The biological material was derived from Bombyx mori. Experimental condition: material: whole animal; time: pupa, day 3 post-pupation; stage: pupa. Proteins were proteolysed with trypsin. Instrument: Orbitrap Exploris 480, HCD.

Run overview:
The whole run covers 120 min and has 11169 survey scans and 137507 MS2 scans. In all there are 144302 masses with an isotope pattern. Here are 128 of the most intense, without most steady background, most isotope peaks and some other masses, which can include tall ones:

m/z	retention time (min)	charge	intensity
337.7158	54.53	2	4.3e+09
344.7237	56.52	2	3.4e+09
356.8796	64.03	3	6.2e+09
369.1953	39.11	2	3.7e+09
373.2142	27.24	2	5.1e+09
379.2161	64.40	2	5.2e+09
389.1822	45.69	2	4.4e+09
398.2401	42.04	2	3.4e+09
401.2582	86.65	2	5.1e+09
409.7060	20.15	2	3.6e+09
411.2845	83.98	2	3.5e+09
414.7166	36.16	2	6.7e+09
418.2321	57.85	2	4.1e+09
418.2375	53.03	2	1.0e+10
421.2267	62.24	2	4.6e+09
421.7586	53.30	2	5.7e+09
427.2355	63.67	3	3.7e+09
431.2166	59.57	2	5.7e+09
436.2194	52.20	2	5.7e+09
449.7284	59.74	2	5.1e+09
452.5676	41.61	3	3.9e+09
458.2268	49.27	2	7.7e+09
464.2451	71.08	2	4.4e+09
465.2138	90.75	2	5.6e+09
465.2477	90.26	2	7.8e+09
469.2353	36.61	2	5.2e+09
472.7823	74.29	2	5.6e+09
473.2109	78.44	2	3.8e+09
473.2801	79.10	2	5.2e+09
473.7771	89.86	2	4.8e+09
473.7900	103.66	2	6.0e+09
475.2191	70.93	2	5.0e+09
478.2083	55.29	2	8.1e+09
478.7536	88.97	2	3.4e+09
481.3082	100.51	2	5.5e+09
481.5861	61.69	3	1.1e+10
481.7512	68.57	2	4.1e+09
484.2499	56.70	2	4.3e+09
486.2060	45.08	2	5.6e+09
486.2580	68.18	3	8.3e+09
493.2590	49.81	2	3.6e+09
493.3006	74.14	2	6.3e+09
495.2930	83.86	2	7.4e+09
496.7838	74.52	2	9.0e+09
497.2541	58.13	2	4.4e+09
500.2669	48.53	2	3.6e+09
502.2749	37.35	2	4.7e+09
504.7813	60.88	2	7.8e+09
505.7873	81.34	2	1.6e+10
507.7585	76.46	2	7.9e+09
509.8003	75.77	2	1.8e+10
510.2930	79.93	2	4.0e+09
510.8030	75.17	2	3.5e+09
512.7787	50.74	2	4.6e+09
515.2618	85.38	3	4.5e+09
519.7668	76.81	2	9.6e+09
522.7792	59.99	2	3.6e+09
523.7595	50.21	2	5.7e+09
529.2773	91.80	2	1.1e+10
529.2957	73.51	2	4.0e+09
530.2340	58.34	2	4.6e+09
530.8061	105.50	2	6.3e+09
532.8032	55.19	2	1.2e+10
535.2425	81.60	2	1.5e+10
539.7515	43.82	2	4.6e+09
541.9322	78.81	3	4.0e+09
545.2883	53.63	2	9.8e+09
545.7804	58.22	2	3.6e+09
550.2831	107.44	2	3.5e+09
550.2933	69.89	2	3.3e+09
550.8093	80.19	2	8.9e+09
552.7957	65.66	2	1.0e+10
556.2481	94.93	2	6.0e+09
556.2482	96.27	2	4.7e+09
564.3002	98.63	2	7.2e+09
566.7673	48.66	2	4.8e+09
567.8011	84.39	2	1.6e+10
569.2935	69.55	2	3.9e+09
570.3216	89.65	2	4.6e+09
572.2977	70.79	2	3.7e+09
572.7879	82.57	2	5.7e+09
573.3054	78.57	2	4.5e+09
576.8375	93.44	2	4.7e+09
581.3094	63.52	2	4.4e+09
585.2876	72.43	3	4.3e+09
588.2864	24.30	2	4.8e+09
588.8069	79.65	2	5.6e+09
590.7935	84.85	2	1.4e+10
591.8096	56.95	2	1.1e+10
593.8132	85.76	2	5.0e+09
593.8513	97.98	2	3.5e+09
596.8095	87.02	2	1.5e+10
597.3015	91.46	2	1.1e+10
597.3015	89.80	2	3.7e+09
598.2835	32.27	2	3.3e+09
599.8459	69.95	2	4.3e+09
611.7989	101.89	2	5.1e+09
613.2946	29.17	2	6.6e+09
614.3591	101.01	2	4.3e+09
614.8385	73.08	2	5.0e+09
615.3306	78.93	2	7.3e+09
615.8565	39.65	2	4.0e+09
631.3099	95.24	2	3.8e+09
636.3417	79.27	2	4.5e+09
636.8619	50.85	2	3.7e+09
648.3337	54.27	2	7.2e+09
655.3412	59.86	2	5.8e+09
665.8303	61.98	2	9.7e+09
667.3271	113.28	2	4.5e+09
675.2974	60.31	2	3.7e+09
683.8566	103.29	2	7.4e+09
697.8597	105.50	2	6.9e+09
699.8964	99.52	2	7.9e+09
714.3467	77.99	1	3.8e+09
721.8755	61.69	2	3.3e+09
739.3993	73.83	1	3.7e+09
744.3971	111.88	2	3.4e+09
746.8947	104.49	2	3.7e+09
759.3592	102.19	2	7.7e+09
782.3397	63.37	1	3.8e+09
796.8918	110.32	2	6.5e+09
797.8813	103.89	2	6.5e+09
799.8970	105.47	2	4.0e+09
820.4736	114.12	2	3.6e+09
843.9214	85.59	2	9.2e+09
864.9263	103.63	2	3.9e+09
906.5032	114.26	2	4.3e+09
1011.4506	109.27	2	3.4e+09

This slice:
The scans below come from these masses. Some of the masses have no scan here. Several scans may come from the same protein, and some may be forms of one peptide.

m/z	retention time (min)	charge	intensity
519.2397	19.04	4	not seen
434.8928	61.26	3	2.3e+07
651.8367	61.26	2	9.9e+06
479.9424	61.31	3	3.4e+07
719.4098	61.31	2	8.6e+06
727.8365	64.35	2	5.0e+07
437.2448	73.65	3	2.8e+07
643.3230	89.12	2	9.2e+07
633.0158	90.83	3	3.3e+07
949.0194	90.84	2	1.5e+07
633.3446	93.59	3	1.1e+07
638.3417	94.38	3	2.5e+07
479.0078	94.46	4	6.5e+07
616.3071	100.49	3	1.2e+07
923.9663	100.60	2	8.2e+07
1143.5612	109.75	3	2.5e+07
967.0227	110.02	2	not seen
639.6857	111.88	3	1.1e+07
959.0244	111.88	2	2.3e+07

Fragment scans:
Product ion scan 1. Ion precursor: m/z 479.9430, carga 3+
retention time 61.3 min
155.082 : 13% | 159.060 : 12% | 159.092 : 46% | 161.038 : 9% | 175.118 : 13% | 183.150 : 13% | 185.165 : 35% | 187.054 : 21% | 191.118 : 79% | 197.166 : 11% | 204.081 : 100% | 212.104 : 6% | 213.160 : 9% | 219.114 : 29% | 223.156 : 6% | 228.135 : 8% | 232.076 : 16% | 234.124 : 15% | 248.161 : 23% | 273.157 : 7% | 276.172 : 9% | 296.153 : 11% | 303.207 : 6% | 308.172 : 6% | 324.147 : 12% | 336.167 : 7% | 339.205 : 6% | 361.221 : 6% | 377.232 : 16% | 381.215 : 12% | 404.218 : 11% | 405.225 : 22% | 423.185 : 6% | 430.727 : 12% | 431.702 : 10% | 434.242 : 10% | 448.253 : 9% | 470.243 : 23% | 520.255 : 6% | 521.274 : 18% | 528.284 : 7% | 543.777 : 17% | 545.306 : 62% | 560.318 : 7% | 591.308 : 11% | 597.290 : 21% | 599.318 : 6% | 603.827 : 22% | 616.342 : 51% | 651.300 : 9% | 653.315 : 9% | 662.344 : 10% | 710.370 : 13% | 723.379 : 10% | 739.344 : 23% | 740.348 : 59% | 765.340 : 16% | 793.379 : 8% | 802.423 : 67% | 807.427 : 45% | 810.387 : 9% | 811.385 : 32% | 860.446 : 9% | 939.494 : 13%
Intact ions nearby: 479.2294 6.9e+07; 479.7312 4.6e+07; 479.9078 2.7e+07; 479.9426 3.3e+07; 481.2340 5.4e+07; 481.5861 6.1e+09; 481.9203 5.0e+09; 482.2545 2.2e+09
Possible peptides:
1. KINFKPLSESFK, 0.90
Source protein: E1 ubiquitin-activating enzyme (A0A8R2AJ07)
Assignments: 807.427 (y7); 597.290 (y5); 710.370 (y6); 381.215 (y3); 404.218 (y7 2+); 276.172 (y2-H2O); 339.205 (b3-NH3)
Likely co-fragmented peptide: FASMSWTK, 2+, precursor 479.23. Ions: 219.114 (b2); 248.161 (y2); 434.242 (y3); 521.274 (y4); 739.344 (y6); 810.387 (y7)

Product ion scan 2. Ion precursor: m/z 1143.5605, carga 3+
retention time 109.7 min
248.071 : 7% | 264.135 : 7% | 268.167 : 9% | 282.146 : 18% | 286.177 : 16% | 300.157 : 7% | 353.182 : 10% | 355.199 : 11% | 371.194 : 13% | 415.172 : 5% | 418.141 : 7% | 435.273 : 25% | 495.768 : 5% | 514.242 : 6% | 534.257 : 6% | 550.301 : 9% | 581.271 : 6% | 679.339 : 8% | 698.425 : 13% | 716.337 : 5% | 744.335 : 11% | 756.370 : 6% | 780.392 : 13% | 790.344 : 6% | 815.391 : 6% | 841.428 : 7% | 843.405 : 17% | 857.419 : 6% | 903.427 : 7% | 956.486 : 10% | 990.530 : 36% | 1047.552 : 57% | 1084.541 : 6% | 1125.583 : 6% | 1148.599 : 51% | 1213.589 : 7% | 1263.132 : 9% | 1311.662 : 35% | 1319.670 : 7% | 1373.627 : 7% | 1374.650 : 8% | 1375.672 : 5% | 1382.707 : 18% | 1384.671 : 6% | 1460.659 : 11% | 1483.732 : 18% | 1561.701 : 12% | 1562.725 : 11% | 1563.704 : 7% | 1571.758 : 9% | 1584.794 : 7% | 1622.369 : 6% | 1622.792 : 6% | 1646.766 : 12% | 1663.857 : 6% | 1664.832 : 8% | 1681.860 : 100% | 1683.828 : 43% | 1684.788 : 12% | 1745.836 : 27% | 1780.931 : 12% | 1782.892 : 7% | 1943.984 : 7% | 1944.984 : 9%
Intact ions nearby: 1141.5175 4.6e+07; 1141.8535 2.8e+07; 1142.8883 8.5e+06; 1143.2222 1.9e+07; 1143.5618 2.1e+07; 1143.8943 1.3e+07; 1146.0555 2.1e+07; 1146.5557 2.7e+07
Possible peptides:
1. ALTSC[+57.0215]EQLSELNHYVPTTAYTGPLTEDFLR at M+2, 0.95
Source protein: E1 ubiquitin-activating enzyme (A0A8R2AJ07)
Assignments: 1681.860 (y15); 1047.552 (y9); 1148.599 (y10); 990.530 (y8); 1311.662 (y11); 1745.836 (b15); 435.273 (y3); 282.146 (internal PTT-H2O); 1382.707 (y12); 286.177 (b3); 371.194 (internal EQL); 780.392 (y6); 1780.931 (y16); 1646.766 (b14); 1562.725 (y27-NH3 2+); 355.199 (b4-H2O); 353.182 (internal EQL-H2O); 268.167 (b3-H2O); 1944.984 (y17 iso1); 550.301 (y4); 679.339 (y5); 1664.832 (y15-NH3); 841.428 (y15 2+); 903.427 (b8); 418.141 (internal C[+57.0215]EQ); 300.157 (internal PTT); 1584.794 (y14); 248.071 (internal SC[+57.0215]); 1943.984 (y17); 534.257 (internal PTTAY); 790.344 (b7); 514.242 (internal NHYV); 415.172 (internal NHY); 495.768 (y8 2+)

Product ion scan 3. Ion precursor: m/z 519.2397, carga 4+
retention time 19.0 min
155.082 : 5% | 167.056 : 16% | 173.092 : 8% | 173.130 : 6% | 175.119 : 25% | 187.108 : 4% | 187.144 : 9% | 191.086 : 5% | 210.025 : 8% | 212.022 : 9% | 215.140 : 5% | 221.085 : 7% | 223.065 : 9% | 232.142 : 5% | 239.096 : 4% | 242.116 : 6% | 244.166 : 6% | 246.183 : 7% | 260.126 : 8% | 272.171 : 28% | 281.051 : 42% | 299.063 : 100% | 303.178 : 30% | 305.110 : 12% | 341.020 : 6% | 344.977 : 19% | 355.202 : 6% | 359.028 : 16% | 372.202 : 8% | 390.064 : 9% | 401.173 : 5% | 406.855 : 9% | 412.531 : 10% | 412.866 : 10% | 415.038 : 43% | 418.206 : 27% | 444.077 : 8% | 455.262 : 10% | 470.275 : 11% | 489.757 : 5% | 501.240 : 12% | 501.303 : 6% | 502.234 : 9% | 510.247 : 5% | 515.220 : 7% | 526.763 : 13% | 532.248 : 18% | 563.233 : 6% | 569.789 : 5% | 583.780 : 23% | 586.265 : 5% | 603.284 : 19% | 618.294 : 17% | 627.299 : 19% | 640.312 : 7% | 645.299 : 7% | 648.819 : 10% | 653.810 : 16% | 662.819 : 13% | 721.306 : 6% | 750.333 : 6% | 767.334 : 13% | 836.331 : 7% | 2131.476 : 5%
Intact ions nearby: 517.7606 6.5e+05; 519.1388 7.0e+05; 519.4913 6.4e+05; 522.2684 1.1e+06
Possible peptides:
1. KLNTGEAHSNNSAM[+15.9949]ANN[+0.9840]GAR, 0.90
Source protein: E1 ubiquitin-activating enzyme (A0A8R2AJ07)
Assignments: 303.178 (y3); 418.206 (y4); 175.119 (y1); 583.780 (b11 2+); 603.284 (y6); 627.299 (b12 2+); 532.248 (y5); 618.294 (b12-H2O 2+); 653.810 (b13-H2O 2+); 526.763 (b10 2+); 662.819 (b13 2+); 515.220 (y5-NH3); 750.333 (y7); 401.173 (y4-NH3); 586.265 (y6-NH3)

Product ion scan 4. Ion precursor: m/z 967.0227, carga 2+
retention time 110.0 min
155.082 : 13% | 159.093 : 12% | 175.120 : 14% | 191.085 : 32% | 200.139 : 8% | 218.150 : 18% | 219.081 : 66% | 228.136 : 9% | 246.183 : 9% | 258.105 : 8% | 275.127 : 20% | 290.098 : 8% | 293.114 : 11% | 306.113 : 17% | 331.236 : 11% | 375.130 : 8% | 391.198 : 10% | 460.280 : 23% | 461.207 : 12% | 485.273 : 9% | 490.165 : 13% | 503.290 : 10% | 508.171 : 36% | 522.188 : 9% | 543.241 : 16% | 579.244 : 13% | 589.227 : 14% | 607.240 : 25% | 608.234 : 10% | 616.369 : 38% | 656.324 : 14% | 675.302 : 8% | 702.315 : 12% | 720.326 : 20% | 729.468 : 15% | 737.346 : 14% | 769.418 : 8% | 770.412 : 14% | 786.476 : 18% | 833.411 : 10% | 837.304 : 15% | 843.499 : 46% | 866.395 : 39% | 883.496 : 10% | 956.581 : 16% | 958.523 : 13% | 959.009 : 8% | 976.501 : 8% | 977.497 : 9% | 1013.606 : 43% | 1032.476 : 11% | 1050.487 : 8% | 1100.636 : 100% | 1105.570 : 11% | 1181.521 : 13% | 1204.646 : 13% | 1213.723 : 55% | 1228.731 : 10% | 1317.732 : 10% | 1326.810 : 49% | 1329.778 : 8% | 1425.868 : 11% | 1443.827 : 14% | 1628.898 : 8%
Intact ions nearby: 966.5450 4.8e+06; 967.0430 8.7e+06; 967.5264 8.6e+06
Possible peptides:
1. M[+15.9949]ASSDVLISGLGGLGVEIAK, 0.99
Source protein: E1 ubiquitin-activating enzyme (A0A8R2AJ07)
Assignments: 1100.636 (y12); 219.081 (b2); 1213.723 (y13); 1326.810 (y14); 843.499 (y9); 1013.606 (y11); 616.369 (y6); 508.171 (b5); 191.085 (a2); 607.240 (b6); 460.280 (y4); 720.326 (b7); 218.150 (y2); 786.476 (y8); 306.113 (b3); 956.581 (y10); 543.241 (b6-CH4SO); 656.324 (b7-CH4SO); 589.227 (b6-H2O); 579.244 (a6); 155.082 (b2-CH4SO); 490.165 (b5-H2O); 702.315 (b7-H2O); 1425.868 (y15); 331.236 (y3); 833.411 (b8); 228.136 (internal GLG); 769.418 (b8-CH4SO); 375.130 (b4-H2O); 290.098 (internal SSD); 200.139 (y2-H2O)

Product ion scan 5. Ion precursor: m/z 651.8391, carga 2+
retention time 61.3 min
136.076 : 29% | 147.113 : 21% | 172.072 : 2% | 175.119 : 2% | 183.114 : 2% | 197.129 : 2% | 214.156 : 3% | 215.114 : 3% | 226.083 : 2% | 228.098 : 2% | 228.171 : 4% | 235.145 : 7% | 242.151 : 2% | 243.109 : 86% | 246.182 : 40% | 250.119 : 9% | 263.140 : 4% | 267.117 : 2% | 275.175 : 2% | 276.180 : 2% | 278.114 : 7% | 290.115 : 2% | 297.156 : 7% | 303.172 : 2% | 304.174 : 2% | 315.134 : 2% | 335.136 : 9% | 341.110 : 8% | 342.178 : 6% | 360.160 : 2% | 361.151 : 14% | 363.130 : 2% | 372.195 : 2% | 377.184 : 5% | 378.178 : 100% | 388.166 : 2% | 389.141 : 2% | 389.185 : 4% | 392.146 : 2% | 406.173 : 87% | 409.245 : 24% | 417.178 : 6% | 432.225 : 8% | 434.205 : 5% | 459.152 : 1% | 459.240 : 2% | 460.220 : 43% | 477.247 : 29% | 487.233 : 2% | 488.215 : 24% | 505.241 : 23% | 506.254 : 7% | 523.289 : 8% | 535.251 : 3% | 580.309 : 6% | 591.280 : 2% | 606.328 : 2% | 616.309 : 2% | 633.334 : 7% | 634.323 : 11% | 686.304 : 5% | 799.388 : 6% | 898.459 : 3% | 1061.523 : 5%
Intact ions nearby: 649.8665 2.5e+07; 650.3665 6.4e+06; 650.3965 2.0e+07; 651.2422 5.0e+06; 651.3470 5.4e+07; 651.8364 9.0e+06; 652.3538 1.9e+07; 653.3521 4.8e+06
Possible peptides:
1. QLYVLGHDAMR, 0.90
Source protein: E1 ubiquitin-activating enzyme (A0A8R2AJ07)
Assignments: 136.076 (imm Y); 799.388 (y7); 1061.523 (y9); 686.304 (y6); 214.156 (a2); 898.459 (y8); 242.151 (b2); 175.119 (y1)

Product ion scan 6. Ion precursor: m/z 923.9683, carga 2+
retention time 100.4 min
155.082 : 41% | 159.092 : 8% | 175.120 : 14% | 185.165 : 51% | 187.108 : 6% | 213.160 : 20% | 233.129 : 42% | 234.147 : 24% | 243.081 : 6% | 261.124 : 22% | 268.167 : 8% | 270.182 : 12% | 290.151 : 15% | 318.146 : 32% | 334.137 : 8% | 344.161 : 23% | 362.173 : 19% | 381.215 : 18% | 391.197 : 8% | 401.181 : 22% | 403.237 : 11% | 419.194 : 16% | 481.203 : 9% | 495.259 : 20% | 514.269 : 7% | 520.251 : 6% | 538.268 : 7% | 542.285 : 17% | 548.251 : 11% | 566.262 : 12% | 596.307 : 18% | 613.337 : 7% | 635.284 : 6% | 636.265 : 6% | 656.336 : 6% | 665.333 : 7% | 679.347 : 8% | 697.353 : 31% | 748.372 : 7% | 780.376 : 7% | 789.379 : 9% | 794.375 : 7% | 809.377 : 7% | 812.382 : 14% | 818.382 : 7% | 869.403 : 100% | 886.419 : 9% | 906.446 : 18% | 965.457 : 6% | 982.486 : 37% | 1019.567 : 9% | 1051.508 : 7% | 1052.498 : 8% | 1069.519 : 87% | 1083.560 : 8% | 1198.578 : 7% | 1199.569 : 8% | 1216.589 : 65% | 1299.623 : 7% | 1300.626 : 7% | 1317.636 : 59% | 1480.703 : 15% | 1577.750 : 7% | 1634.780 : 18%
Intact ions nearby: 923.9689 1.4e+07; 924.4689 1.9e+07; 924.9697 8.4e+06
Possible peptides:
1. VLGPYTFSIGDTTNFSK, 0.99
Source protein: E1 ubiquitin-activating enzyme (A0A8R2AJ07)
Assignments: 869.403 (y8); 1069.519 (y10); 1216.589 (y11); 1317.636 (y12); 185.165 (a2); 233.129 (internal PY-CO); 155.082 (internal GP); 982.486 (y9); 318.146 (internal GPY); 697.353 (y6); 234.147 (y2); 344.161 (internal PYT-H2O); 261.124 (internal PY); 495.259 (y4); 213.160 (b2); 362.173 (internal PYT); 381.215 (y3); 1634.780 (y15); 596.307 (y5); 419.194 (internal GPYT); 1480.703 (y13); 812.382 (y7); 270.182 (b3); 789.379 (y14 2+); 1052.498 (y10-NH3); 679.347 (y6-H2O); 1199.569 (y11-NH3); 268.167 (internal LGP); 809.377 (y15-NH3 2+); 1198.578 (y11-H2O); 780.376 (y14-H2O 2+); 1051.508 (y10-H2O); 794.375 (y7-H2O); 613.337 (b6-H2O); 1300.626 (y12-H2O iso1); 1577.750 (y14); 1299.623 (y12-H2O); 965.457 (y9-NH3)

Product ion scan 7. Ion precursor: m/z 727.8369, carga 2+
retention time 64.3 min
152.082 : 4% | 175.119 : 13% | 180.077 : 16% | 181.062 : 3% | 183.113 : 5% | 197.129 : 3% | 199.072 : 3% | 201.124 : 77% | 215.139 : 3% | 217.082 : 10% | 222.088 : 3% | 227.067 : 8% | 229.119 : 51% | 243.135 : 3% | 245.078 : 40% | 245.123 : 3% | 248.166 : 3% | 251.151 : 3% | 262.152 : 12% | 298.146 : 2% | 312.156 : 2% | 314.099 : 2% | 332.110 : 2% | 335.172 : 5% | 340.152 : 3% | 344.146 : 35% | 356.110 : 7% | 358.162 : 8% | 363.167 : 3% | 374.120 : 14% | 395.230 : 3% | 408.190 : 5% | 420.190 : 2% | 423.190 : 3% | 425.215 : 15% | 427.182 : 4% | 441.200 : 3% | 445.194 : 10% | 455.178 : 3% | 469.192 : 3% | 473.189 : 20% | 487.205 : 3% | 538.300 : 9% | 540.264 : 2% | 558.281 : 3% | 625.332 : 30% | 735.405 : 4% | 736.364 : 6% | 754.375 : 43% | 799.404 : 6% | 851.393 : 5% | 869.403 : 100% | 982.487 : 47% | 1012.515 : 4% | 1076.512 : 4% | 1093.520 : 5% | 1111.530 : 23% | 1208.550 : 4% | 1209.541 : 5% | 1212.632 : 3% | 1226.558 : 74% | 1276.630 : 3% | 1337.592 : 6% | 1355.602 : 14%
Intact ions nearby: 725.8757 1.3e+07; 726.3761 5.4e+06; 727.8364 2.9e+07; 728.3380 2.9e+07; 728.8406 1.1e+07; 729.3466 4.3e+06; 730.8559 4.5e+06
Possible peptides:
1. VEDEIDESLYSR, 0.99
Source protein: E1 ubiquitin-activating enzyme (A0A8R2AJ07)
Assignments: 869.403 (y7); 201.124 (a2); 1226.558 (y10); 229.119 (b2); 982.487 (y8); 754.375 (y6); 245.078 (internal ED); 344.146 (b3); 625.332 (y5); 1111.530 (y9); 473.189 (b4); 425.215 (y3); 1355.602 (y11); 374.120 (internal EDE); 175.119 (y1); 262.152 (y2); 445.194 (a4); 217.082 (internal ES); 538.300 (y4); 227.067 (internal ED-H2O); 358.162 (internal DEI); 356.110 (internal EDE-H2O); 736.364 (y6-H2O); 1337.592 (y11-H2O); 1093.520 (y9-H2O); 851.393 (y7-H2O); 1209.541 (y10-NH3); 408.190 (y3-NH3); 1208.550 (y10-H2O); 199.072 (internal ES-H2O); 245.123 (y2-NH3); 487.205 (internal EDEI); 455.178 (b4-H2O); 340.152 (internal DEI-H2O); 243.135 (internal EI); 215.139 (internal EI-CO); 314.099 (internal DES-H2O); 332.110 (internal DES)

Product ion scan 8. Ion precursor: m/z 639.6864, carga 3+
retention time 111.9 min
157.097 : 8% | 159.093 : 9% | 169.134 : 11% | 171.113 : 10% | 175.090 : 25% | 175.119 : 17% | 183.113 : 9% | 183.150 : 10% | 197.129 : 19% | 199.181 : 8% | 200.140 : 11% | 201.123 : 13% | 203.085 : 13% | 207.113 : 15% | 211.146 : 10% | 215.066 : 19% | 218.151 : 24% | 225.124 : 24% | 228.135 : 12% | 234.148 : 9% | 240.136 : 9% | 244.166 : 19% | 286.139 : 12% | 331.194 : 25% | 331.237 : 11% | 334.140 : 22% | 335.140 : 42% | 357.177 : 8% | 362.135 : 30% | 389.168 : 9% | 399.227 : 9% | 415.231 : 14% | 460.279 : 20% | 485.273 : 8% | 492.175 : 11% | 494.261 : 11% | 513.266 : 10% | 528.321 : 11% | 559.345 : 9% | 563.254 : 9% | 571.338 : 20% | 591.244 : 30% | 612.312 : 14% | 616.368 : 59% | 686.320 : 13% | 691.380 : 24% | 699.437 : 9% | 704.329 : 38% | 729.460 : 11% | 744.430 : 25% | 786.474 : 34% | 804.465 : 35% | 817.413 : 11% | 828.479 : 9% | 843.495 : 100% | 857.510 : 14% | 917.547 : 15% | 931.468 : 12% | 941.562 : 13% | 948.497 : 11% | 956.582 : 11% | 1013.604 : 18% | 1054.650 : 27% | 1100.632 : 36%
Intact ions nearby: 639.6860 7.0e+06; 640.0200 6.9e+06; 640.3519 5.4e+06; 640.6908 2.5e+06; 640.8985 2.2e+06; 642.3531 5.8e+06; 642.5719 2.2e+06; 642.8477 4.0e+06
Against scan 4, this peptide measures about 15.99 Da lighter. Recurring here: that scan's y3, y4, y6, y8, y9, y10, y11 and y12. Shifted by that mass: that scan's b2 to 203.085, b5 to 492.175, b6 to 591.244, b7 to 704.329, b8 to 817.413.
Possible peptides:
1. MASSDVLISGLGGLGVEIAK, 0.99
Source protein: E1 ubiquitin-activating enzyme (A0A8R2AJ07)
Assignments: 843.495 (y9); 616.368 (y6); 704.329 (b7); 1100.632 (y12); 786.474 (y8); 591.244 (b6); 175.090 (a2); 218.151 (y2); 460.279 (y4); 1013.604 (y11); 203.085 (b2); 201.123 (y2-NH3); 686.320 (b7-H2O); 286.139 (internal GVE); 228.135 (internal GLG); 956.582 (y10); 817.413 (b8); 492.175 (b5); 729.460 (y7); 331.237 (y3); 200.140 (y2-H2O); 171.113 (internal GL); 559.345 (y5); 399.227 (internal LGVE); 563.254 (a6); 389.168 (internal SSDV); 157.097 (internal GV)

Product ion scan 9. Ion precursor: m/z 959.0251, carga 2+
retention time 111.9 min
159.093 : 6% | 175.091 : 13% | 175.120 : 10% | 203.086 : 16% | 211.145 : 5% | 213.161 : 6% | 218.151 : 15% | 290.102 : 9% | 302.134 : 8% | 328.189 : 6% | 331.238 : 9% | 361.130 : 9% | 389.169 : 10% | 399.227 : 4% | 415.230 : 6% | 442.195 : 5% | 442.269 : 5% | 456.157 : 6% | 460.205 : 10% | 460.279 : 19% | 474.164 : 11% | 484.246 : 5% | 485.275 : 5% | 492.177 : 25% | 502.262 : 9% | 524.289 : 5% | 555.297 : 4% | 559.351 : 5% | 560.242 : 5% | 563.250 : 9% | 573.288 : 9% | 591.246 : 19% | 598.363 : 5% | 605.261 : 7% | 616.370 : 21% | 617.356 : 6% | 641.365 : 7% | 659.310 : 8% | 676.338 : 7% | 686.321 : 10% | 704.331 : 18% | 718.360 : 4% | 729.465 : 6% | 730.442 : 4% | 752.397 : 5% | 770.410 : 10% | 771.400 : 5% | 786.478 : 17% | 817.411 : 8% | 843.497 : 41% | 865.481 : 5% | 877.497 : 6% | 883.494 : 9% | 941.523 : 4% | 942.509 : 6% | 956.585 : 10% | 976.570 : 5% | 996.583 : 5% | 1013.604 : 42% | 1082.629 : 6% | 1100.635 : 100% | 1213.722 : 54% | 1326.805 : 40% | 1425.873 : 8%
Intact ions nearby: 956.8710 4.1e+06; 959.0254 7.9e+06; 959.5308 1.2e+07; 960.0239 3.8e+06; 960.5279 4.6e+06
The same neutral mass as scan 8, in a different charge state and at about the same time. The peaks in common include that scan's y4, y5, y6, y8, y9, y10, y11 and y12.
Possible peptides:
1. MASSDVLISGLGGLGVEIAK, 0.99
Source protein: E1 ubiquitin-activating enzyme (A0A8R2AJ07)
Assignments: 1100.635 (y12); 1213.722 (y13); 1013.604 (y11); 843.497 (y9); 1326.805 (y14); 492.177 (b5); 616.370 (y6); 591.246 (b6); 460.279 (y4); 704.331 (b7); 786.478 (y8); 203.086 (b2); 218.151 (y2); 175.091 (a2); 474.164 (b5-H2O); 389.169 (internal SSDV); 956.585 (y10); 686.321 (b7-H2O); 563.250 (a6); 290.102 (internal SSD); 331.238 (y3); 817.411 (b8); 1425.873 (y15); 302.134 (internal SDV); 676.338 (a7); 1082.629 (y12-H2O); 213.161 (internal VL); 328.189 (internal DVL); 996.583 (y11-NH3); 598.363 (y6-H2O); 559.351 (y5); 442.269 (y4-H2O); 399.227 (internal LGVE)

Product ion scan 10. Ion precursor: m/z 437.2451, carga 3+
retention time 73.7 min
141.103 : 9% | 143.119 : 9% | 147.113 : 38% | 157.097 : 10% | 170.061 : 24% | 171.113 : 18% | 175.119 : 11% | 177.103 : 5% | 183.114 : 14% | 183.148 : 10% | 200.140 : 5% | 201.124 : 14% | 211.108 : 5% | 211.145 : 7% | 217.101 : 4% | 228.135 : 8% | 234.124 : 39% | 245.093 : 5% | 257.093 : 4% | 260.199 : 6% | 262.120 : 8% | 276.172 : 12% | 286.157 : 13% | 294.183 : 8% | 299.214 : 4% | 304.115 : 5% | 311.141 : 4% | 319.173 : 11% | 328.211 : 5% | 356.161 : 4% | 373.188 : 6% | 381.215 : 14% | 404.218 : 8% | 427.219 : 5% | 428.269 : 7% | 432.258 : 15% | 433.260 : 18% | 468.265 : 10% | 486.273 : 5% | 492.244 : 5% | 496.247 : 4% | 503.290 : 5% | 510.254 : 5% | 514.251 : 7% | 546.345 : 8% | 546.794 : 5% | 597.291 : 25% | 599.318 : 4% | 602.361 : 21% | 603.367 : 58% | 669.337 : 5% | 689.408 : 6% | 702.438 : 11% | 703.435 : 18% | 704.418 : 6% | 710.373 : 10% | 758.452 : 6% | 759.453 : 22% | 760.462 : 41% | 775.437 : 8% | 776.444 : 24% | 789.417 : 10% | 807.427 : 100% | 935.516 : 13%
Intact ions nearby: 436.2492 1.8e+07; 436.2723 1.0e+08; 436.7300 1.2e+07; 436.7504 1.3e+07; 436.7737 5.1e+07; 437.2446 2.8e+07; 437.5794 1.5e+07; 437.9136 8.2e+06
Against scan 1, the neutral mass is about 128.09 Da lighter. The peaks in common include that scan's y3, y5, y6, y7 and y7 2+.
Possible peptides:
1. INFKPLSESFK, 0.99
Source protein: E1 ubiquitin-activating enzyme (A0A8R2AJ07)
Assignments: 807.427 (y7); 147.113 (y1); 597.291 (y5); 381.215 (y3); 935.516 (y8); 276.172 (y2-H2O); 468.265 (y8 2+); 789.417 (y7-H2O); 710.373 (y6); 294.183 (y2); 228.135 (b2); 404.218 (y7 2+); 514.251 (internal PLSES); 211.108 (b2-NH3); 510.254 (y4); 486.273 (b4-NH3); 304.115 (internal SES); 200.140 (a2); 492.244 (y4-H2O); 427.219 (internal PLSE)
Likely co-fragmented peptide: LGVGLLSGR, 2+, precursor 436.27. Ions: 171.113 (b2); 175.119 (y1); 319.173 (y3); 432.258 (y4); 602.361 (y6); 758.452 (y8)

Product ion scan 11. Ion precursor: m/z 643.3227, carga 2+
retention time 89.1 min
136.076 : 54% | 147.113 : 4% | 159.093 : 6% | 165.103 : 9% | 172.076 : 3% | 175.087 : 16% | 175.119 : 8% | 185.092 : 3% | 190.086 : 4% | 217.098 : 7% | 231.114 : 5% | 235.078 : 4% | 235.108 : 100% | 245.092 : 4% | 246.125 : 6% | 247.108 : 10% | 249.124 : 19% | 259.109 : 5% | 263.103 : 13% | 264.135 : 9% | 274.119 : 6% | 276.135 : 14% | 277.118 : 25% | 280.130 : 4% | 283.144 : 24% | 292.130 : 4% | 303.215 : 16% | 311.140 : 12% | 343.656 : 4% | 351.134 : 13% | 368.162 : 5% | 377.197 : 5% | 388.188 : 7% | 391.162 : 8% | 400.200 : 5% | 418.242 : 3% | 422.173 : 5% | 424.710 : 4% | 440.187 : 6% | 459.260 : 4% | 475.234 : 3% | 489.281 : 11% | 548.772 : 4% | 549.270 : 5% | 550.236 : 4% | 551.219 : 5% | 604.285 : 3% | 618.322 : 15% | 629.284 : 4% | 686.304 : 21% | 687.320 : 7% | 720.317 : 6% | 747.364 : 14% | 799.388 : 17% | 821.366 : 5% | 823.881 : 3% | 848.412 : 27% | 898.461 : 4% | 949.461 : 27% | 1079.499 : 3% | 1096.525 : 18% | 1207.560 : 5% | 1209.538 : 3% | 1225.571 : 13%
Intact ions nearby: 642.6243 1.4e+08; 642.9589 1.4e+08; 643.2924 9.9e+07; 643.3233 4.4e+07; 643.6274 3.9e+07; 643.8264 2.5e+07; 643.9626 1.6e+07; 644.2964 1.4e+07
Relative to scan 5, the neutral mass is about 17.03 Da lighter. Shared peaks include that scan's y1, y6, y7 and y8.
Possible peptides:
1. [-17.0265]-QLYVLGHDAMR, 0.99
Source protein: E1 ubiquitin-activating enzyme (A0A8R2AJ07)
Assignments: 136.076 (imm Y); 686.304 (y6); 799.388 (y7); 175.119 (y1); 388.188 (b3); 377.197 (y3); 400.200 (y7 2+); 898.461 (y8); 629.284 (y5); 343.656 (y6 2+)
Likely co-fragmented peptide: DFQYFEFTTEEADRK, 3+, precursor 642.62. Ions: 147.113 (y1); 263.103 (b2); 303.215 (y2); 391.162 (b3); 418.242 (y3); 489.281 (y4); 618.322 (y5); 747.364 (y6); 848.412 (y7); 949.461 (y8); 1096.525 (y9); 1225.571 (y10)

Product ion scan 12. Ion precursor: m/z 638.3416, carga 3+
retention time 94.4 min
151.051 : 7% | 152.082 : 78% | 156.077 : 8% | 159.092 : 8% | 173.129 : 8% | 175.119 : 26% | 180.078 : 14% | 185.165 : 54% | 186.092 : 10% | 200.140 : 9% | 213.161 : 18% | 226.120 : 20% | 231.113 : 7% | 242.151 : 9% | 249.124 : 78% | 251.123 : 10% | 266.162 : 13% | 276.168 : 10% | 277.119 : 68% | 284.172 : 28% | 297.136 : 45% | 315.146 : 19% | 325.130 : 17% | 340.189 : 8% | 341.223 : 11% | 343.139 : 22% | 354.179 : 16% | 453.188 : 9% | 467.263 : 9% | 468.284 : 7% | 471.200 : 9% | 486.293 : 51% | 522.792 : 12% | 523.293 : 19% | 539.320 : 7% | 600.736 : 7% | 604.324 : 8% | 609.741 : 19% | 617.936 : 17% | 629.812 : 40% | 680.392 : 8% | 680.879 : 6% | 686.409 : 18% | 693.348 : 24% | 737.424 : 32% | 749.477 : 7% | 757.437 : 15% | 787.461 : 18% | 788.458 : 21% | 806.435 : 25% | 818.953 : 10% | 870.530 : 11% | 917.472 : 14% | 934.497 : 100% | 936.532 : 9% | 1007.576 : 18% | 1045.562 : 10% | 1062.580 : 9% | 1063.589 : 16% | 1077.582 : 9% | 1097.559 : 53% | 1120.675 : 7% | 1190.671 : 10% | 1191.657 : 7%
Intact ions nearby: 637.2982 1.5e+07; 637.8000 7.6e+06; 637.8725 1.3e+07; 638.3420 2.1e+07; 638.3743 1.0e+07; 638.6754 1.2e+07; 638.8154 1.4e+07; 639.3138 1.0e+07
Possible peptides:
1. FEYPQQLHLAFAALHK, 0.99
Source protein: E1 ubiquitin-activating enzyme (A0A8R2AJ07)
Assignments: 249.124 (a2); 277.119 (b2); 737.424 (y13 2+); 284.172 (y2); 806.435 (b14-H2O 2+); 686.409 (y6); 1007.576 (y9); 354.179 (internal PQQ); 757.437 (y7); 266.162 (y2-H2O); 870.530 (y8); 818.953 (y14 2+); 467.263 (internal PQQL); 604.324 (internal PQQLH); 680.392 (y12-NH3 2+); 468.284 (y4); 539.320 (y5); 1120.675 (y10)

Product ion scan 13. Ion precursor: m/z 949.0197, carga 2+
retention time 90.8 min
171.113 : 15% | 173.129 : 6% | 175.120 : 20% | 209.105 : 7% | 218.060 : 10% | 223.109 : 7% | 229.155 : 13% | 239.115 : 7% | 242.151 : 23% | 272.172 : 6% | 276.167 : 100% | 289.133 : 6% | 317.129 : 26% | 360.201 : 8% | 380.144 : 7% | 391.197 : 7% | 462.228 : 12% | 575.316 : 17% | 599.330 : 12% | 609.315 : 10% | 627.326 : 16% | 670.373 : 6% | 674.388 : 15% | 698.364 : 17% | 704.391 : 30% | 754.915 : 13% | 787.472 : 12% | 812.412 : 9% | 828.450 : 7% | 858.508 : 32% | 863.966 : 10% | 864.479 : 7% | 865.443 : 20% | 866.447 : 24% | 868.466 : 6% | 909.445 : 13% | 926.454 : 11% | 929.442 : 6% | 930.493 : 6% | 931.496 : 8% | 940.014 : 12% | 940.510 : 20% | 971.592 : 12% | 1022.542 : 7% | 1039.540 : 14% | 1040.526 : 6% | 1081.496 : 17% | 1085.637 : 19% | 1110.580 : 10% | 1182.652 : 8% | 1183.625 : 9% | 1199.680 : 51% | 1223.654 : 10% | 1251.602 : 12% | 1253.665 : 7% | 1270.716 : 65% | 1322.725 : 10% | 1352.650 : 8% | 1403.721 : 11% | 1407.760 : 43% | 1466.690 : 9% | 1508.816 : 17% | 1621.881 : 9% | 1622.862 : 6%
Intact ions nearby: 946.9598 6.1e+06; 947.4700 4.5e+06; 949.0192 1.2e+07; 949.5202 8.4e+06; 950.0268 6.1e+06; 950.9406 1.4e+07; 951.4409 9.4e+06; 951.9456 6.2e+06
Possible peptides:
1. VAAFTHANNIALVIADTR, 0.99
Source protein: E1 ubiquitin-activating enzyme (A0A8R2AJ07)
Assignments: 276.167 (y2); 1270.716 (y12); 1199.680 (y11); 858.508 (y8); 704.391 (y13 2+); 242.151 (b3); 940.510 (parent-NH3 2+); 175.120 (y1); 1085.637 (y10); 1508.816 (y14); 698.364 (b7); 575.316 (y5); 627.326 (b6); 171.113 (b2); 674.388 (y6); 1039.540 (b10); 754.915 (y14 2+); 462.228 (y4); 971.592 (y9); 787.472 (y7); 940.014 (parent-H2O 2+); 599.330 (a6); 926.454 (b9); 1110.580 (b11); 1322.725 (b13); 1223.654 (b12); 863.966 (y16 2+); 609.315 (b6-H2O); 812.412 (b8); 1621.881 (b16); 1182.652 (y11-NH3); 391.197 (y3); 209.105 (internal HA); 239.115 (internal TH); 828.450 (y15 2+); 670.373 (a7)

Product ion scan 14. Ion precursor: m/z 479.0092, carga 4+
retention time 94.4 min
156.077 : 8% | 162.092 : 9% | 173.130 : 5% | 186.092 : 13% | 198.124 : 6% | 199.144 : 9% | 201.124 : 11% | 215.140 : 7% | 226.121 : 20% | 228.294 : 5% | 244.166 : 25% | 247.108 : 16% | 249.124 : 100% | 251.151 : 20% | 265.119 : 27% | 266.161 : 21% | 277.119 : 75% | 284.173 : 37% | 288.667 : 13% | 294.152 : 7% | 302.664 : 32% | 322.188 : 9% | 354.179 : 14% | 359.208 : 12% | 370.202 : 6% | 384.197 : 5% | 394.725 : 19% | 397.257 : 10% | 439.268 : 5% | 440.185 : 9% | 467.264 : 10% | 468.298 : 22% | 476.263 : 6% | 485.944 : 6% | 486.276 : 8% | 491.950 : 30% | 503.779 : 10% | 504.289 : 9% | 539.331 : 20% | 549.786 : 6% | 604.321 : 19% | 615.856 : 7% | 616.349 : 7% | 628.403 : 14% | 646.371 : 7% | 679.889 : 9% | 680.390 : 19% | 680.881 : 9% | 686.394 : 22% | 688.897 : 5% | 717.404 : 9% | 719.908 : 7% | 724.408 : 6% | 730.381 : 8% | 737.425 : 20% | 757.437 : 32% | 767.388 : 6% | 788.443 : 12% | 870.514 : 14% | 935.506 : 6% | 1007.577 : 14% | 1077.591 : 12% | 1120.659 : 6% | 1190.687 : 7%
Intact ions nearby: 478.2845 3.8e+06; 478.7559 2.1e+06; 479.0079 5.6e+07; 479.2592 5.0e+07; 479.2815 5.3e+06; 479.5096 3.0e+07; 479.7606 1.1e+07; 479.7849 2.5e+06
Same neutral mass as scan 12, at another charge and at about the same time. The peaks in common include that scan's y2, y5, y6, y7, y8, y9, y10 and y13 2+.
Possible peptides:
1. FEYPQQLHLAFAALHK, 0.99
Source protein: E1 ubiquitin-activating enzyme (A0A8R2AJ07)
Assignments: 249.124 (a2); 277.119 (b2); 284.173 (y2); 757.437 (y7); 491.950 (y13 3+); 686.394 (y6); 468.298 (y4); 266.161 (y2-H2O); 539.331 (y5); 226.121 (internal PQ); 737.425 (y13 2+); 251.151 (internal LH); 680.390 (y12-NH3 2+); 604.321 (internal PQQLH); 870.514 (y8); 1007.577 (y9); 354.179 (internal PQQ); 467.264 (internal PQQL); 397.257 (y3); 717.404 (internal PQQLHL); 440.185 (b3); 322.188 (internal HLA); 504.289 (y9 2+); 616.349 (y11-NH3 2+); 1120.659 (y10); 198.124 (internal PQ-CO); 688.897 (y12 2+)

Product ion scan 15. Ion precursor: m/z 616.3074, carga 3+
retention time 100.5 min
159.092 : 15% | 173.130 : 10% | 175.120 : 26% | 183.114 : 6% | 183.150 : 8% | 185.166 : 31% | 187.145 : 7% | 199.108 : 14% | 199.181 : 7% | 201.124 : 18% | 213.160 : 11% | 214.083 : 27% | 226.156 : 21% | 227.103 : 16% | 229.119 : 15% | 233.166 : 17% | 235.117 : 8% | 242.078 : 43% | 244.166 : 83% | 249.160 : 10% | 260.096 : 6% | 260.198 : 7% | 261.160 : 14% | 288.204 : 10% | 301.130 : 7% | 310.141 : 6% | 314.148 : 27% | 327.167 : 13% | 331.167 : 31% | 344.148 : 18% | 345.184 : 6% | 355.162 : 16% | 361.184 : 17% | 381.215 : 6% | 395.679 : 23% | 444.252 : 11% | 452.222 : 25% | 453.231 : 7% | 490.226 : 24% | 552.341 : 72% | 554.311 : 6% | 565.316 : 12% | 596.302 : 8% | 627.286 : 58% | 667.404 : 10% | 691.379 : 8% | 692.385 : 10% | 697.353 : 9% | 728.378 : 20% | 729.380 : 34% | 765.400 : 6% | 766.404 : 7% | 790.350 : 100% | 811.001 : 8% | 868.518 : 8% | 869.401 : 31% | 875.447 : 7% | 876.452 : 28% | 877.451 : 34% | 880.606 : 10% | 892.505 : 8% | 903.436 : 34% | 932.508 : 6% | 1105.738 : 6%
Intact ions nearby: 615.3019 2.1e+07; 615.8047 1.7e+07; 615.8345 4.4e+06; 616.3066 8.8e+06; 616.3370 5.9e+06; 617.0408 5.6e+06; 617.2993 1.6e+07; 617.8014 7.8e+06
Same neutral mass as scan 6, in a different charge state and at about the same time. Shared peaks include that scan's b2, y3, y5, y6 and y8.
Possible peptides:
1. VLGPYTFSIGDTTNFSK, 0.90
Source protein: E1 ubiquitin-activating enzyme (A0A8R2AJ07)
Assignments: 869.401 (y8); 185.166 (a2); 213.160 (b2); 697.353 (y6); 596.302 (y5); 381.215 (y3)

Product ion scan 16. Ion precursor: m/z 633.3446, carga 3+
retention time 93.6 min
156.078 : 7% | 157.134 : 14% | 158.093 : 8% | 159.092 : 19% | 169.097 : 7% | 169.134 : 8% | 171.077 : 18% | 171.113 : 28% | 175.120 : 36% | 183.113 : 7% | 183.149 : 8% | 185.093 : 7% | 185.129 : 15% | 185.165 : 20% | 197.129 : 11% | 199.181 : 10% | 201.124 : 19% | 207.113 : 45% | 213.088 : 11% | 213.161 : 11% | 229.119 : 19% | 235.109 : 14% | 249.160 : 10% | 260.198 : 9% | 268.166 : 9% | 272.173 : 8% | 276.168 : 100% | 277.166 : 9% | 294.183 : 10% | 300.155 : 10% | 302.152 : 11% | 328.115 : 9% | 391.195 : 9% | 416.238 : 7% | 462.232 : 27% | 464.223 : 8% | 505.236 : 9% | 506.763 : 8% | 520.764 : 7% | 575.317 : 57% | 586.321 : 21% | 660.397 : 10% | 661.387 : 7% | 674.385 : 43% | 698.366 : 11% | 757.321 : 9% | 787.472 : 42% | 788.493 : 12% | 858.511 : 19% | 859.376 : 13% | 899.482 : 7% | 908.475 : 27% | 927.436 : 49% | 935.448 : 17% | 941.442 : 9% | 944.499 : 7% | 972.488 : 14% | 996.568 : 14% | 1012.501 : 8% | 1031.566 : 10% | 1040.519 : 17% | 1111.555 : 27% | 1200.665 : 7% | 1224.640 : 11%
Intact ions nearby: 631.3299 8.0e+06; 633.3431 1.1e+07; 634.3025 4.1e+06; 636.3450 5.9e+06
Compared with scan 13, the neutral mass is about 0.99 Da heavier. Recurring here: scan 13's y1, y2, y3, y4, y5, y6, y7 and y8. Shifted by that mass: scan 13's b9 to 927.436, b10 to 1040.519, b11 to 1111.555, b12 to 1224.640, y11 to 1200.665.
Possible peptides:
1. VAAFTHANN[+0.9840]IALVIADTR, 0.60
2. VAAFTHAN[+0.9840]NIALVIADTR, 0.35
Localization is not certain.
Source protein: E1 ubiquitin-activating enzyme (A0A8R2AJ07)
Assignments under the best match: 276.168 (y2); 575.317 (y5); 927.436 (b9); 674.385 (y6); 787.472 (y7); 175.120 (y1); 171.113 (b2); 1111.555 (b11); 462.232 (y4); 185.165 (internal LV-CO); 229.119 (internal N[+0.9840]I); 201.124 (internal N[+0.9840]I-CO); 858.511 (y8); 1040.519 (b10); 185.129 (internal IA); 157.134 (internal IA-CO); 1224.640 (b12); 698.366 (b7); 213.161 (internal LV); 300.155 (internal N[+0.9840]IA); 391.195 (y3); 464.223 (b9 2+); 158.093 (y1-NH3); 1200.665 (y11); 520.764 (b10 2+)

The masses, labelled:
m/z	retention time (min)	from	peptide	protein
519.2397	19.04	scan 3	KLNTGEAHSNNSAM[+15.9949]ANN[+0.9840]GAR	E1 ubiquitin-activating enzyme (A0A8R2AJ07)
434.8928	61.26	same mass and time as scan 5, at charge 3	QLYVLGHDAMR	E1 ubiquitin-activating enzyme (A0A8R2AJ07)
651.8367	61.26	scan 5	QLYVLGHDAMR	E1 ubiquitin-activating enzyme (A0A8R2AJ07)
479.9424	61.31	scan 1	KINFKPLSESFK	E1 ubiquitin-activating enzyme (A0A8R2AJ07)
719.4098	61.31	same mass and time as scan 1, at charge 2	KINFKPLSESFK	E1 ubiquitin-activating enzyme (A0A8R2AJ07)
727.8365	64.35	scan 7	VEDEIDESLYSR	E1 ubiquitin-activating enzyme (A0A8R2AJ07)
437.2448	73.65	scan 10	INFKPLSESFK	E1 ubiquitin-activating enzyme (A0A8R2AJ07)
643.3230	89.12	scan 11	[-17.0265]-QLYVLGHDAMR	E1 ubiquitin-activating enzyme (A0A8R2AJ07)
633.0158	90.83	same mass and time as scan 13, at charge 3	VAAFTHANNIALVIADTR	E1 ubiquitin-activating enzyme (A0A8R2AJ07)
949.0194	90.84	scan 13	VAAFTHANNIALVIADTR	E1 ubiquitin-activating enzyme (A0A8R2AJ07)
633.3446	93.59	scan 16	VAAFTHANN[+0.9840]IALVIADTR (site uncertain)	E1 ubiquitin-activating enzyme (A0A8R2AJ07)
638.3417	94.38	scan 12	FEYPQQLHLAFAALHK	E1 ubiquitin-activating enzyme (A0A8R2AJ07)
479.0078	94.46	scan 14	FEYPQQLHLAFAALHK	E1 ubiquitin-activating enzyme (A0A8R2AJ07)
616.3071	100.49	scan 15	VLGPYTFSIGDTTNFSK	E1 ubiquitin-activating enzyme (A0A8R2AJ07)
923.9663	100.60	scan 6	VLGPYTFSIGDTTNFSK	E1 ubiquitin-activating enzyme (A0A8R2AJ07)
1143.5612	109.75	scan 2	ALTSC[+57.0215]EQLSELNHYVPTTAYTGPLTEDFLR at M+2	E1 ubiquitin-activating enzyme (A0A8R2AJ07)
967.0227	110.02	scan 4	M[+15.9949]ASSDVLISGLGGLGVEIAK	E1 ubiquitin-activating enzyme (A0A8R2AJ07)
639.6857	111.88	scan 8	MASSDVLISGLGGLGVEIAK	E1 ubiquitin-activating enzyme (A0A8R2AJ07)
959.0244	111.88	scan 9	MASSDVLISGLGGLGVEIAK	E1 ubiquitin-activating enzyme (A0A8R2AJ07)

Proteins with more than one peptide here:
- Scans 1, 2, 3, 4, 5, 6, 7, 8, 9, 10, 11, 12, 13, 14, 15 and 16: 10 peptides of E1 ubiquitin-activating enzyme (A0A8R2AJ07). These scans cover residues 19-61, 63-82, 121-150, 168-185, 262-278, 293-304 and 316-331 of its 1043 residues.